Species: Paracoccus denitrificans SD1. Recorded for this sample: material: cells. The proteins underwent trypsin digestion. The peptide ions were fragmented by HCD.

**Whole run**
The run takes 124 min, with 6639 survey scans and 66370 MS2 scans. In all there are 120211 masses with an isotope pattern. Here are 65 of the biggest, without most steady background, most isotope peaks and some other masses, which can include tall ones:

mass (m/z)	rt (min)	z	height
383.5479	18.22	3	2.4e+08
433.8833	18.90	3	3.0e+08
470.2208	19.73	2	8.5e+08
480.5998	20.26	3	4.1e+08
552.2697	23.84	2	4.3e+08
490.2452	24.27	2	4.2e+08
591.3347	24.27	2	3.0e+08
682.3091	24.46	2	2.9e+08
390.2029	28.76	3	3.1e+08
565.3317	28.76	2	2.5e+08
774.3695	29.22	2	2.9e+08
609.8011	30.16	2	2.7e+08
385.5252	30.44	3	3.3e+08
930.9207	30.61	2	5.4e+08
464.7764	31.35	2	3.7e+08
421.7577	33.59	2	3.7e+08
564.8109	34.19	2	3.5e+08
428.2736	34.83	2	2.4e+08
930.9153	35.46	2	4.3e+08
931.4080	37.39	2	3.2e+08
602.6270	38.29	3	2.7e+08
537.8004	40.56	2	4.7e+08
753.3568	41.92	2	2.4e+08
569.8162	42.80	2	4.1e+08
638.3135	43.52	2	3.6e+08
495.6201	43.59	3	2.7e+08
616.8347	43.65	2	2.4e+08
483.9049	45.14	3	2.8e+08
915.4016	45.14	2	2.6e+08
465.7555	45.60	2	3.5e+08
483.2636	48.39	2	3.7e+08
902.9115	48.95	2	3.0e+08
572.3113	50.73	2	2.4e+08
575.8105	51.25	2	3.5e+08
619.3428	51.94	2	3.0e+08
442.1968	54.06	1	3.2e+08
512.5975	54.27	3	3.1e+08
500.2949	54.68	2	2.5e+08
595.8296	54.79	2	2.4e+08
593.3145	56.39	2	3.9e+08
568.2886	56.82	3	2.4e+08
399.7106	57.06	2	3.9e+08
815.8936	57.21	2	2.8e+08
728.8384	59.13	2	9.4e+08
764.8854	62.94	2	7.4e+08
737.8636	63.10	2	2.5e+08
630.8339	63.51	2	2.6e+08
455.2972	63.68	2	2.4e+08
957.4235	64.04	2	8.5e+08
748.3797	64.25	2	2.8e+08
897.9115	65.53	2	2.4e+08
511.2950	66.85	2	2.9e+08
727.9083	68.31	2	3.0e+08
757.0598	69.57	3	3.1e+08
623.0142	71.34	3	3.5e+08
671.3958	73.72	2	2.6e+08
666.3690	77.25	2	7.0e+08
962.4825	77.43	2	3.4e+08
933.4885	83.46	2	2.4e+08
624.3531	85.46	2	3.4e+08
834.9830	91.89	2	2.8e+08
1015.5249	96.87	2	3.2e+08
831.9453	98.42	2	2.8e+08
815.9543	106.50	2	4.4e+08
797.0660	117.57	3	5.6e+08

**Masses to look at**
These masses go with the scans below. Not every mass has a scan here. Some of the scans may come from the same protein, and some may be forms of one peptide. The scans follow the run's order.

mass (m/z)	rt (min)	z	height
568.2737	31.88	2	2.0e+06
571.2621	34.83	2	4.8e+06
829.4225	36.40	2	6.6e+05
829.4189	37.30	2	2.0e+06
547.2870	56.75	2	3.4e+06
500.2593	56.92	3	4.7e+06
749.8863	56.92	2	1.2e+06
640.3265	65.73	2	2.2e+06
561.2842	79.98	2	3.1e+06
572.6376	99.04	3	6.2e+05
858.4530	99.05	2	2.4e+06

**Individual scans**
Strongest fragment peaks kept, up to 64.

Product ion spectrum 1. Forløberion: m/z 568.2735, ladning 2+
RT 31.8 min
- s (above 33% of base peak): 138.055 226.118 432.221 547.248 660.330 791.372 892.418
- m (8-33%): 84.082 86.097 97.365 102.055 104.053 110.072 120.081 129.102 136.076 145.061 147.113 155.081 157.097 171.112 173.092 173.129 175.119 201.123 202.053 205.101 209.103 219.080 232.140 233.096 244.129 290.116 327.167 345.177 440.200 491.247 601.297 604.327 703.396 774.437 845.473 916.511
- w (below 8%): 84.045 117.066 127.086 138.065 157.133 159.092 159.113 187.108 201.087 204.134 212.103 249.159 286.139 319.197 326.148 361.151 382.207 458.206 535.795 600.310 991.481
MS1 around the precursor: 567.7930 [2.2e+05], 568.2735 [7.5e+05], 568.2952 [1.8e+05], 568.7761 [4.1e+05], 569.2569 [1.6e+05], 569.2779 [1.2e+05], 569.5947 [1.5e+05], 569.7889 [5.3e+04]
Fragment matches: y1 = 175.119 | y2 = 232.140 | y4 = 432.221 | y5 = 547.248 | y6 = 660.330 | y7 = 791.372 | y8 = 892.418 | y9 = 991.481 | b2 = 145.061 | b3 = 244.129 | b4 = 345.177 | b3-H2O = 226.118 | b4-H2O = 327.167 | b5-H2O = 458.206 | a2 = 117.066 | int SV-CO = 159.113 | int AE-CO = 173.092 | int VT-CO = 173.129 | int SV = 187.108 | int AE = 201.087 | int VT = 201.123 | int TM-CO = 205.101 | int TM = 233.096 | immonium E-H2O = 84.045 | immonium L/I = 86.097 | immonium E = 102.055 | immonium M = 104.053
Peptide call: GSVTMLDAEGR
Assignment confidence: 99%
Source protein: peptidoglycan glycosyltransferase (Pden_2033, A1B3N1)

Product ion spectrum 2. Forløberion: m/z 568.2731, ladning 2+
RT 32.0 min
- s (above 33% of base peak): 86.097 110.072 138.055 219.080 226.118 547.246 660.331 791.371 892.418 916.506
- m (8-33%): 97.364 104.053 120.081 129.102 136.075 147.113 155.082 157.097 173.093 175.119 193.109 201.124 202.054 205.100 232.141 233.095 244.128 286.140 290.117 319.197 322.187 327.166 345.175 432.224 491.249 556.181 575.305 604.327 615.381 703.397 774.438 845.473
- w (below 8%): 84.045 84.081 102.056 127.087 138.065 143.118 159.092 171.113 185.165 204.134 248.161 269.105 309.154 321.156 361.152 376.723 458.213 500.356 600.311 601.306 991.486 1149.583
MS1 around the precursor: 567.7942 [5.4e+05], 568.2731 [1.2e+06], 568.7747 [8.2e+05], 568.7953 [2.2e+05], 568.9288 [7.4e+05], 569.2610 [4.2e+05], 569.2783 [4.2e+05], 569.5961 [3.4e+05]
Same precursor as scan 1 and at about the same time. Recurring here: scan 1's y1, y2, y4, y5, y6, y7, y8 and y9.
Fragment matches: y1 = 175.119 | y2 = 232.141 | y4 = 432.224 | y5 = 547.246 | y6 = 660.331 | y7 = 791.371 | y8 = 892.418 | y9 = 991.486 | b3 = 244.128 | b4 = 345.175 | b3-H2O = 226.118 | b4-H2O = 327.166 | immonium E-H2O = 84.045 | immonium L/I = 86.097 | immonium E = 102.056 | immonium M = 104.053
Peptide call: GSVTMLDAEGR
Assignment confidence: 99%
Source protein: peptidoglycan glycosyltransferase (Pden_2033, A1B3N1)

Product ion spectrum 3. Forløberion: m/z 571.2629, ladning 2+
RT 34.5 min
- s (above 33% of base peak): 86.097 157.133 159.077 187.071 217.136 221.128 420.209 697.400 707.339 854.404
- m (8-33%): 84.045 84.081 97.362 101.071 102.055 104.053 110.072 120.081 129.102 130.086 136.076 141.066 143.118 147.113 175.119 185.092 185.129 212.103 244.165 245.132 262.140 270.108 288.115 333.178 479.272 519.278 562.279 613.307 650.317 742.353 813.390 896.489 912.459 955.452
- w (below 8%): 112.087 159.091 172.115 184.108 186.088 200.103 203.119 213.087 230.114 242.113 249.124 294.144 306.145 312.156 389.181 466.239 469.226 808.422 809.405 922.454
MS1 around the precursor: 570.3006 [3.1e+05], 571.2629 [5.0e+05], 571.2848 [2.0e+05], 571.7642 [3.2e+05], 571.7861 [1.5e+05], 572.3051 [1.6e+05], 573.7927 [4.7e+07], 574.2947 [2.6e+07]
Fragment matches: y1 = 147.113 | y2 = 262.140 | y3 = 333.178 | y4 = 420.209 | y5 = 519.278 | y6 = 650.317 | y7 = 707.339 | y8 = 854.404 | y9 = 955.452 | b2 = 187.071 | b3 = 288.115 | y1-H2O = 129.102 | y1-NH3 = 130.086 | y9-H2O++ = 469.226 | b3-H2O = 270.108 | a2 = 159.077 | int TF-CO = 221.128 | int TF = 249.124 | int TFG = 306.145 | immonium E-H2O = 84.045 | immonium K-NH3 = 84.081 | immonium E = 102.055 | immonium M = 104.053 | immonium F = 120.081
Peptide call: GETFGMVSADK
Assignment confidence: 99%
Source protein: peptidoglycan glycosyltransferase (Pden_2033, A1B3N1)
Likely interfering peptide: QTVAEFYQR [z=2] - y1 = 175.119 | b2 = 230.114 | y3 = 466.239 | y4 = 613.307 | y5 = 742.353 | y6 = 813.390 | y7 = 912.459

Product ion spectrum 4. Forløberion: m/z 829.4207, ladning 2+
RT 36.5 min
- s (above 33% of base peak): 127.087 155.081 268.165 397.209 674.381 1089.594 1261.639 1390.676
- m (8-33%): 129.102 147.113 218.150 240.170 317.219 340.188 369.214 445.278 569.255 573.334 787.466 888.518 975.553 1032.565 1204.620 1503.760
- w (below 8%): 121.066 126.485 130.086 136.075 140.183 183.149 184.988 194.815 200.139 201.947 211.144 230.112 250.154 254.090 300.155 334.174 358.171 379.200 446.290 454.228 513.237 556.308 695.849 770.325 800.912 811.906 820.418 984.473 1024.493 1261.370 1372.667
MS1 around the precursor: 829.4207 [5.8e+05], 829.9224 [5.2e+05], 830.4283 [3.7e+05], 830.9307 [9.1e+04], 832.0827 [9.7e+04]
Fragment matches: y1 = 147.113 | y2 = 218.150 | y3 = 317.219 | y4 = 445.278 | y5 = 573.334 | y6 = 674.381 | y7 = 787.466 | y8 = 888.518 | y9 = 975.553 | y10 = 1032.565 | y11 = 1089.594 | y12 = 1204.620 | y13 = 1261.639 | y14 = 1390.676 | y14++ = 695.849 | y15 = 1503.760 | y16++ = 800.912 | b2 = 155.081 | b3 = 268.165 | b4 = 397.209 | b5 = 454.228 | b6 = 569.255 | b9 = 770.325 | b11 = 984.473 | y1-H2O = 129.102 | y1-NH3 = 130.086 | y2-H2O = 200.139 | y5-NH3 = 556.308 | y14-H2O = 1372.667 | b3-H2O = 250.154 | b4-H2O = 379.200 | a2 = 127.087 | a3 = 240.170 | a4 = 369.214 | precursor-H2O++ = 820.418 | int PL-CO = 183.149 | int PL = 211.144 | int TQ = 230.112 | int LEG = 300.155 | int PLE = 340.188 | int TQQ = 358.171
Peptide call: GPLEGN[Deamidated]GGSTITQQVAK
Assignment confidence: 99%
Source protein: peptidoglycan glycosyltransferase (Pden_2033, A1B3N1)

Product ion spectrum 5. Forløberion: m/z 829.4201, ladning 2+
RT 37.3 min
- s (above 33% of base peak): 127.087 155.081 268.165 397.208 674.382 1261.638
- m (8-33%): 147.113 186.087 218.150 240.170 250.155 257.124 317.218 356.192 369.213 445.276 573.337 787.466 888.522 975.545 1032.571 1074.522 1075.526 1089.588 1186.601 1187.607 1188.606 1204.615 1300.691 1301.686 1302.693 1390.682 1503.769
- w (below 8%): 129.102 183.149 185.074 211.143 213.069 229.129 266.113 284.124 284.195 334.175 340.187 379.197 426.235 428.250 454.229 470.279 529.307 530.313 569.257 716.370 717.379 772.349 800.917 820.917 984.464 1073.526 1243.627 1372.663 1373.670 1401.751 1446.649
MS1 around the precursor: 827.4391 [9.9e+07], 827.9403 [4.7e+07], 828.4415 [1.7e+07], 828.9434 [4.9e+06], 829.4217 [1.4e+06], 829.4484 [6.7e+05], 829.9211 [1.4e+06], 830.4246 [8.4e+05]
Same precursor as scan 4. Shared peaks include that scan's y9, y10, y11, y12, y13, y14, y15 and y16++.
Fragment matches: y1 = 147.113 | y2 = 218.150 | y3 = 317.218 | y4 = 445.276 | y5 = 573.337 | y6 = 674.382 | y7 = 787.466 | y8 = 888.522 | y9 = 975.545 | y10 = 1032.571 | y11 = 1089.588 | y12 = 1204.615 | y13 = 1261.638 | y14 = 1390.682 | y15 = 1503.769 | y16++ = 800.917 | b2 = 155.081 | b3 = 268.165 | b4 = 397.208 | b5 = 454.229 | b6 = 569.257 | b11 = 984.464 | y1-H2O = 129.102 | y4-NH3 = 428.250 | y12-H2O = 1186.601 | y13-H2O = 1243.627 | y14-H2O = 1372.663 | b3-H2O = 250.155 | b4-H2O = 379.197 | a2 = 127.087 | a3 = 240.170 | a4 = 369.213 | a5 = 426.235 | precursor-NH3++ = 820.917 | int PL-CO = 183.149 | int PL = 211.143 | int QQ-CO = 229.129 | int QQ = 257.124 | int PLE = 340.187 | int QQV = 356.192 | y12-H2O 13C = 1187.607 | y12-H2O 13C2 = 1188.606 | y14-H2O 13C = 1373.670
Peptide call: GPLEGN[Deamidated]GGSTITQQVAK
Assignment confidence: 99%
Source protein: peptidoglycan glycosyltransferase (Pden_2033, A1B3N1)

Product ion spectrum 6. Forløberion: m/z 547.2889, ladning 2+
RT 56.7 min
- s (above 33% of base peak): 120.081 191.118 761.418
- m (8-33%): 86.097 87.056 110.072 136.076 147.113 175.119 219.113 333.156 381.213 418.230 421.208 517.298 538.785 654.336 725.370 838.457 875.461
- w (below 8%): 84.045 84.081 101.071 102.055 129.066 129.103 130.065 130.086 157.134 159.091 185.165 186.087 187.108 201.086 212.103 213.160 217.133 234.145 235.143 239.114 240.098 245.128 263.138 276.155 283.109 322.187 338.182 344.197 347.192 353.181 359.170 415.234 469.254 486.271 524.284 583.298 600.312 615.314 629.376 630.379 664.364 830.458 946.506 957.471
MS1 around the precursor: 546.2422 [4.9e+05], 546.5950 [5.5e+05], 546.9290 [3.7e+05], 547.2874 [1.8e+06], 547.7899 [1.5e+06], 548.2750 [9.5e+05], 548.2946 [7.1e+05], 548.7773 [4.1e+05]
Fragment matches: y1 = 147.113 | y2 = 276.155 | y3 = 347.192 | y4 = 418.230 | y5 = 517.298 | y6 = 664.364 | y7 = 761.418 | y7++ = 381.213 | y8 = 875.461 | y9 = 946.506 | b2 = 219.113 | b3 = 333.156 | y1-H2O = 129.103 | y1-NH3 = 130.086 | a2 = 191.118 | int AN = 186.087 | int AE = 201.086 | int NP = 212.103 | int PF-CO = 217.133 | int PF = 245.128 | int PFV = 344.197 | int NPF = 359.170 | int PFVA = 415.234 | int PFVAA = 486.271 | int PFVAAE = 615.314 | immonium E-H2O = 84.045 | immonium K-NH3 = 84.081 | immonium N = 87.056 | immonium E = 102.055 | immonium F = 120.081
Peptide call: FANPFVAAEK
Assignment confidence: 99%
Source protein: Propionyl-CoA carboxylase beta chain (Pden_3688, A1B8B1)

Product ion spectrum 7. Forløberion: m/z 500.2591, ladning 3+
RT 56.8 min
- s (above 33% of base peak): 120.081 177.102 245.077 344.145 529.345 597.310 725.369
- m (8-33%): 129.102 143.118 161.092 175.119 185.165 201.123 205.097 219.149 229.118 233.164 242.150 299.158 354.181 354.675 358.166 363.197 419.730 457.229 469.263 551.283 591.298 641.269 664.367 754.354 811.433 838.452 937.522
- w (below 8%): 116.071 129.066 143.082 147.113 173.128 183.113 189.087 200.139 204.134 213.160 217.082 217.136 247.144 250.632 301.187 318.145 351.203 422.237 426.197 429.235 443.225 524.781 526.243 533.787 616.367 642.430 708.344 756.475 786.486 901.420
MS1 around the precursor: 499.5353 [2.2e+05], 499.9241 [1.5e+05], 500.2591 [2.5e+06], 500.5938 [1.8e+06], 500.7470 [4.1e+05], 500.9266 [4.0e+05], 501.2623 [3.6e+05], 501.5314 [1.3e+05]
Fragment matches: y1 = 175.119 | y3 = 363.197 | y4++ = 250.632 | y5 = 597.310 | y5++ = 299.158 | y6 = 725.369 | y7 = 838.452 | y7++ = 419.730 | y8 = 937.522 | y8++ = 469.263 | y9++ = 533.787 | y10++ = 591.298 | b2 = 205.097 | y6-NH3 = 708.344 | y6-H2O++ = 354.181 | y6-NH3++ = 354.675 | y9-H2O++ = 524.781 | a2 = 177.102 | int VI-CO = 185.165 | int ID-CO = 201.123 | int VI = 213.160 | int DE-CO = 217.082 | int ID = 229.118 | int IQ = 242.150 | int DE = 245.077 | int DEV = 344.145 | int IDEV = 457.229 | immonium F = 120.081
Peptide call: GFIDEVIQPHSTR
Assignment confidence: 99%
Source protein: Propionyl-CoA carboxylase beta chain (Pden_3688, A1B8B1)
Likely interfering peptide: STFIEAFGK [z=2] - y1 = 147.113 | b2 = 189.087 | y2 = 204.134 | y3 = 351.203 | y4 = 422.237 | y5 = 551.283 | y6 = 664.367 | y7 = 811.433

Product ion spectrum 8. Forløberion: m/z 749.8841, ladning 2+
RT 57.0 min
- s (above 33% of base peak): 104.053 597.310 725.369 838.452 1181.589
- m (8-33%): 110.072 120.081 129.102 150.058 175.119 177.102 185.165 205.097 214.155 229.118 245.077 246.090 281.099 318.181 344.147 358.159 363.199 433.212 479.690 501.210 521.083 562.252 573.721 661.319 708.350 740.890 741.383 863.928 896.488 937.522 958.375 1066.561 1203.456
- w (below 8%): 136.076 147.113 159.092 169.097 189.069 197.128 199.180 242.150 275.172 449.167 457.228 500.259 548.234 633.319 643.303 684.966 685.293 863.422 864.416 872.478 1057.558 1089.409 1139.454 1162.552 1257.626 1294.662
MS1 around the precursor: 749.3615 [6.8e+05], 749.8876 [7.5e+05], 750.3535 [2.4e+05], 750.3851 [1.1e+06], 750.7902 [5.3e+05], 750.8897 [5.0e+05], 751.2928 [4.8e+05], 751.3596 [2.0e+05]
The same neutral mass as scan 7, in a different charge state and at about the same time. The peaks in common include that scan's b2, y1, y3, y5, y6, y7 and y8.
Fragment matches: y1 = 175.119 | y3 = 363.199 | y4 = 500.259 | y5 = 597.310 | y6 = 725.369 | y7 = 838.452 | y8 = 937.522 | y9 = 1066.561 | y10 = 1181.589 | b2 = 205.097 | b3 = 318.181 | b4 = 433.212 | b5 = 562.252 | b6 = 661.319 | b6-H2O = 643.303 | a2 = 177.102 | int IQ-CO = 214.155 | int ID = 229.118 | int IQ = 242.150 | int DE = 245.077 | int DEV = 344.147 | int IDE = 358.159 | int IDEV = 457.228 | immonium H = 110.072 | immonium F = 120.081
Peptide call: GFIDEVIQPHSTR
Assignment confidence: 99%
Source protein: Propionyl-CoA carboxylase beta chain (Pden_3688, A1B8B1)

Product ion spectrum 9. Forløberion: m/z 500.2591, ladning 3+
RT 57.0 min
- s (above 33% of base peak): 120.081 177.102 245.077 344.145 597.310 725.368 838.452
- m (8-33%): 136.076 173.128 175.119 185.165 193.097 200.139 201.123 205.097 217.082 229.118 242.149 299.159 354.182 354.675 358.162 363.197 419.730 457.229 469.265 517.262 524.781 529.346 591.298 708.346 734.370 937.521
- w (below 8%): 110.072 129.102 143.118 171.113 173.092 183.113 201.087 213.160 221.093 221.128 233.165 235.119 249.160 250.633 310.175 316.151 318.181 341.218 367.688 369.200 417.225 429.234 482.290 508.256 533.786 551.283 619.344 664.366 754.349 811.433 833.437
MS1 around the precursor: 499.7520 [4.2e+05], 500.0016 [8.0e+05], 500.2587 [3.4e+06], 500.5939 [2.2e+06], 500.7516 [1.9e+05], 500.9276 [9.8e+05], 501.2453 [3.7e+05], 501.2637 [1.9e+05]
Same precursor as scan 7 and at about the same time. Shared peaks include that scan's y5++, y6, y7, y7++, y8, y8++, y9++ and y10++.
Fragment matches: y1 = 175.119 | y3 = 363.197 | y4++ = 250.633 | y5 = 597.310 | y5++ = 299.159 | y6 = 725.368 | y7 = 838.452 | y7++ = 419.730 | y8 = 937.521 | y8++ = 469.265 | y9++ = 533.786 | y10++ = 591.298 | b2 = 205.097 | b3 = 318.181 | y6-NH3 = 708.346 | y6-H2O++ = 354.182 | y6-NH3++ = 354.675 | y9-H2O++ = 524.781 | a2 = 177.102 | int VI-CO = 185.165 | int ID-CO = 201.123 | int VI = 213.160 | int DE-CO = 217.082 | int ID = 229.118 | int PH = 235.119 | int IQ = 242.149 | int DE = 245.077 | int VIQ = 341.218 | int DEV = 344.145 | int IDE = 358.162 | int IDEV = 457.229 | immonium H = 110.072 | immonium F = 120.081
Peptide call: GFIDEVIQPHSTR
Assignment confidence: 99%
Source protein: Propionyl-CoA carboxylase beta chain (Pden_3688, A1B8B1)

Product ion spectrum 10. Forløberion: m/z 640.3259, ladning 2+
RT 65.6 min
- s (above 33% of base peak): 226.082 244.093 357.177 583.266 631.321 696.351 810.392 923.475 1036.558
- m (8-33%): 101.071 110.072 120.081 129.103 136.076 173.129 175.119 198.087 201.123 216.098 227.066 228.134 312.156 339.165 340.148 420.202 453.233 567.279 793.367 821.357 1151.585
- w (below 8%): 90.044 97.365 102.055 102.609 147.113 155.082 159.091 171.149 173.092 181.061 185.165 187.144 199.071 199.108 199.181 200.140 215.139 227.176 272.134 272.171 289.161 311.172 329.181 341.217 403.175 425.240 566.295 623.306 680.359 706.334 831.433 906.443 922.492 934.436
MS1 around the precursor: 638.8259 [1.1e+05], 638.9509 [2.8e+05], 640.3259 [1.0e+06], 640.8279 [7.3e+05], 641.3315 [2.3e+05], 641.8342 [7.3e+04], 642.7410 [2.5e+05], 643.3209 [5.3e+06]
Fragment matches: y1 = 175.119 | y2 = 289.161 | y3 = 420.202 | y4 = 583.266 | y5 = 696.351 | y6 = 810.392 | y7 = 923.475 | y8 = 1036.558 | y9 = 1151.585 | b2 = 244.093 | b3 = 357.177 | y2-NH3 = 272.134 | y3-NH3 = 403.175 | y6-NH3 = 793.367 | y7-NH3 = 906.443 | b2-H2O = 226.082 | b2-NH3 = 227.066 | b3-H2O = 339.165 | b3-NH3 = 340.148 | b4-NH3 = 453.233 | b5-H2O = 566.295 | b5-NH3 = 567.279 | b6-NH3 = 680.359 | a1 = 101.071 | a2 = 216.098 | a3 = 329.181 | precursor-H2O++ = 631.321 | int IL-CO = 199.181 | int LN-CO = 200.140 | int IL = 227.176 | int LN = 228.134 | int ILN = 341.217 | immonium Y = 136.076
Peptide call: QDILNIYMNR
Assignment confidence: 99%
Source protein: peptidoglycan glycosyltransferase (Pden_2033, A1B3N1)

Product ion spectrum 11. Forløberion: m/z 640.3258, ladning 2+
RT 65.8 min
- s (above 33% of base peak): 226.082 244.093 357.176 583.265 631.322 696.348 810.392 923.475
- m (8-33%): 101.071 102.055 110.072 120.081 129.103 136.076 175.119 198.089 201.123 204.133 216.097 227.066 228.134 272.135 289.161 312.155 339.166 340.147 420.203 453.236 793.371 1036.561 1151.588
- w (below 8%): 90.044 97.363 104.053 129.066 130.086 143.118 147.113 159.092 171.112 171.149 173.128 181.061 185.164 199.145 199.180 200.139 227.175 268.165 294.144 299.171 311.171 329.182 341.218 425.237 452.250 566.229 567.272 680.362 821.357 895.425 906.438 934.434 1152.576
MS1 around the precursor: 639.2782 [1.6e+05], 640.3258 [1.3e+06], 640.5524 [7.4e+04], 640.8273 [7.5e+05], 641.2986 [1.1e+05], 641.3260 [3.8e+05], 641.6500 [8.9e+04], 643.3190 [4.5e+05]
Same precursor as scan 10 and at about the same time. The peaks in common include that scan's y2, y3, y4, y5, y6, y7, y8 and y9.
Fragment matches: y1 = 175.119 | y2 = 289.161 | y3 = 420.203 | y4 = 583.265 | y5 = 696.348 | y6 = 810.392 | y7 = 923.475 | y8 = 1036.561 | y9 = 1151.588 | b2 = 244.093 | b3 = 357.176 | y2-NH3 = 272.135 | y6-NH3 = 793.371 | b2-H2O = 226.082 | b2-NH3 = 227.066 | b3-H2O = 339.166 | b3-NH3 = 340.147 | b4-H2O = 452.250 | b4-NH3 = 453.236 | b5-NH3 = 567.272 | b6-NH3 = 680.362 | a1 = 101.071 | a2 = 216.097 | a3 = 329.182 | precursor-H2O++ = 631.322 | int IL-CO = 199.180 | int LN-CO = 200.139 | int IL = 227.175 | int LN = 228.134 | int ILN = 341.218 | immonium M = 104.053 | immonium Y = 136.076
Peptide call: QDILNIYMNR
Assignment confidence: 99%
Source protein: peptidoglycan glycosyltransferase (Pden_2033, A1B3N1)

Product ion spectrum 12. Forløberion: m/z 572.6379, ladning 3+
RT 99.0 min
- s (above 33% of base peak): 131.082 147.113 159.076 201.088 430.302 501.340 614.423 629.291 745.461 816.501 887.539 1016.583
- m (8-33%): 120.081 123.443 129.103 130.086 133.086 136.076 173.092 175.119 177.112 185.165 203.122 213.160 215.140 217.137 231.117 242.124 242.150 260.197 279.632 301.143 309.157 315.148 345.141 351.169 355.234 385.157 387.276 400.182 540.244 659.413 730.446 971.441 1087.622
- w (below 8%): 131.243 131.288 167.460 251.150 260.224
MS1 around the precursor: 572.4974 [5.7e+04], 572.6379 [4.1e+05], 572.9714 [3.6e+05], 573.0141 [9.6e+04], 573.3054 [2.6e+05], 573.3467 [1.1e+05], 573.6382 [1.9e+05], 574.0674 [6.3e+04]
Fragment matches: y1 = 147.113 | y2 = 260.197 | y4 = 430.302 | y5 = 501.340 | y6 = 614.423 | y7 = 745.461 | y8 = 816.501 | y9 = 887.539 | y10 = 1016.583 | y11 = 1087.622 | b2 = 159.076 | b4 = 345.141 | b7 = 629.291 | b11 = 971.441 | y1-H2O = 129.103 | y1-NH3 = 130.086 | b6-H2O = 540.244 | a2 = 131.082 | int AE-CO = 173.092 | int AE = 201.088 | int LAG = 242.150 | int LAGL = 355.234 | int ADVN = 400.182
Peptide call: SAADVNAAEAAMLAGLLK
Assignment confidence: 99%
Source protein: peptidoglycan glycosyltransferase (Pden_2033, A1B3N1)

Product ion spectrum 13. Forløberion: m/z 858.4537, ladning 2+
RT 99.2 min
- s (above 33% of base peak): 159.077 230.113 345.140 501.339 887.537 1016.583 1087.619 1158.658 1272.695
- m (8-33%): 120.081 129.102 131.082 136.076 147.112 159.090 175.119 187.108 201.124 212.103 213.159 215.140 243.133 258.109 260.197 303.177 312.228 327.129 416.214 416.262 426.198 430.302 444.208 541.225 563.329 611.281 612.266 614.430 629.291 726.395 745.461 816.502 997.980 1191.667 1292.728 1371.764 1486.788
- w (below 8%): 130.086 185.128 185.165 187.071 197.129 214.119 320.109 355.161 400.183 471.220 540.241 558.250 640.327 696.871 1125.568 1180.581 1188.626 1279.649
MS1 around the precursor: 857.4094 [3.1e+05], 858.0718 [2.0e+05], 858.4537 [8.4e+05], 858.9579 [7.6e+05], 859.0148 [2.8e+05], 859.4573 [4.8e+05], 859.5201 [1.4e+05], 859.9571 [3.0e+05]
Same neutral mass as scan 12, in a different charge state and at about the same time. Recurring here: scan 12's y4, y5, y6, y7, y8, y9, y10 and y11.
Fragment matches: y1 = 147.112 | y2 = 260.197 | y4 = 430.302 | y5 = 501.339 | y6 = 614.430 | y7 = 745.461 | y8 = 816.502 | y9 = 887.537 | y10 = 1016.583 | y11 = 1087.619 | y12 = 1158.658 | y13 = 1272.695 | y14 = 1371.764 | y15 = 1486.788 | b2 = 159.077 | b3 = 230.113 | b4 = 345.140 | b5 = 444.208 | b6 = 558.250 | b7 = 629.291 | y1-H2O = 129.102 | y1-NH3 = 130.086 | b3-H2O = 212.103 | b4-H2O = 327.129 | b5-H2O = 426.198 | b6-H2O = 540.241 | b6-NH3 = 541.225 | b7-H2O = 611.281 | b7-NH3 = 612.266 | a2 = 131.082 | a5 = 416.214 | int LA = 185.128 | int AD = 187.071 | int VN = 214.119 | int AAD = 258.109 | int ADVN = 400.183
Peptide call: SAADVNAAEAAMLAGLLK
Assignment confidence: 99%
Source protein: peptidoglycan glycosyltransferase (Pden_2033, A1B3N1)

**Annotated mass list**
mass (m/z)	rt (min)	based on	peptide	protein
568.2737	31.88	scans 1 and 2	GSVTMLDAEGR	peptidoglycan glycosyltransferase (A1B3N1)
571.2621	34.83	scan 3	GETFGMVSADK	peptidoglycan glycosyltransferase (A1B3N1)
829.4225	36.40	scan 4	GPLEGN[Deamidated]GGSTITQQVAK	peptidoglycan glycosyltransferase (A1B3N1)
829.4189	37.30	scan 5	GPLEGN[Deamidated]GGSTITQQVAK	peptidoglycan glycosyltransferase (A1B3N1)
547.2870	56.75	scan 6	FANPFVAAEK	Propionyl-CoA carboxylase beta chain (A1B8B1)
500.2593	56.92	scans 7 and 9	GFIDEVIQPHSTR	Propionyl-CoA carboxylase beta chain (A1B8B1)
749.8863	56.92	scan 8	GFIDEVIQPHSTR	Propionyl-CoA carboxylase beta chain (A1B8B1)
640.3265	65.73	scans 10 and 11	QDILNIYMNR	peptidoglycan glycosyltransferase (A1B3N1)
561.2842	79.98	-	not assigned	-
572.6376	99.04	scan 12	SAADVNAAEAAMLAGLLK	peptidoglycan glycosyltransferase (A1B3N1)
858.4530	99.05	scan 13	SAADVNAAEAAMLAGLLK	peptidoglycan glycosyltransferase (A1B3N1)

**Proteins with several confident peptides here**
- Scans 1, 2, 3, 4, 5, 10, 11, 12 and 13: 5 peptides of peptidoglycan glycosyltransferase (Pden_2033, A1B3N1). These scans cover residues 99-109, 115-125, 166-182, 230-239 and 260-277 of its 776 residues.
- Scans 6, 7, 8 and 9: 2 peptides of Propionyl-CoA carboxylase beta chain (Pden_3688, A1B8B1). These scans cover residues 461-483 of its 510 residues.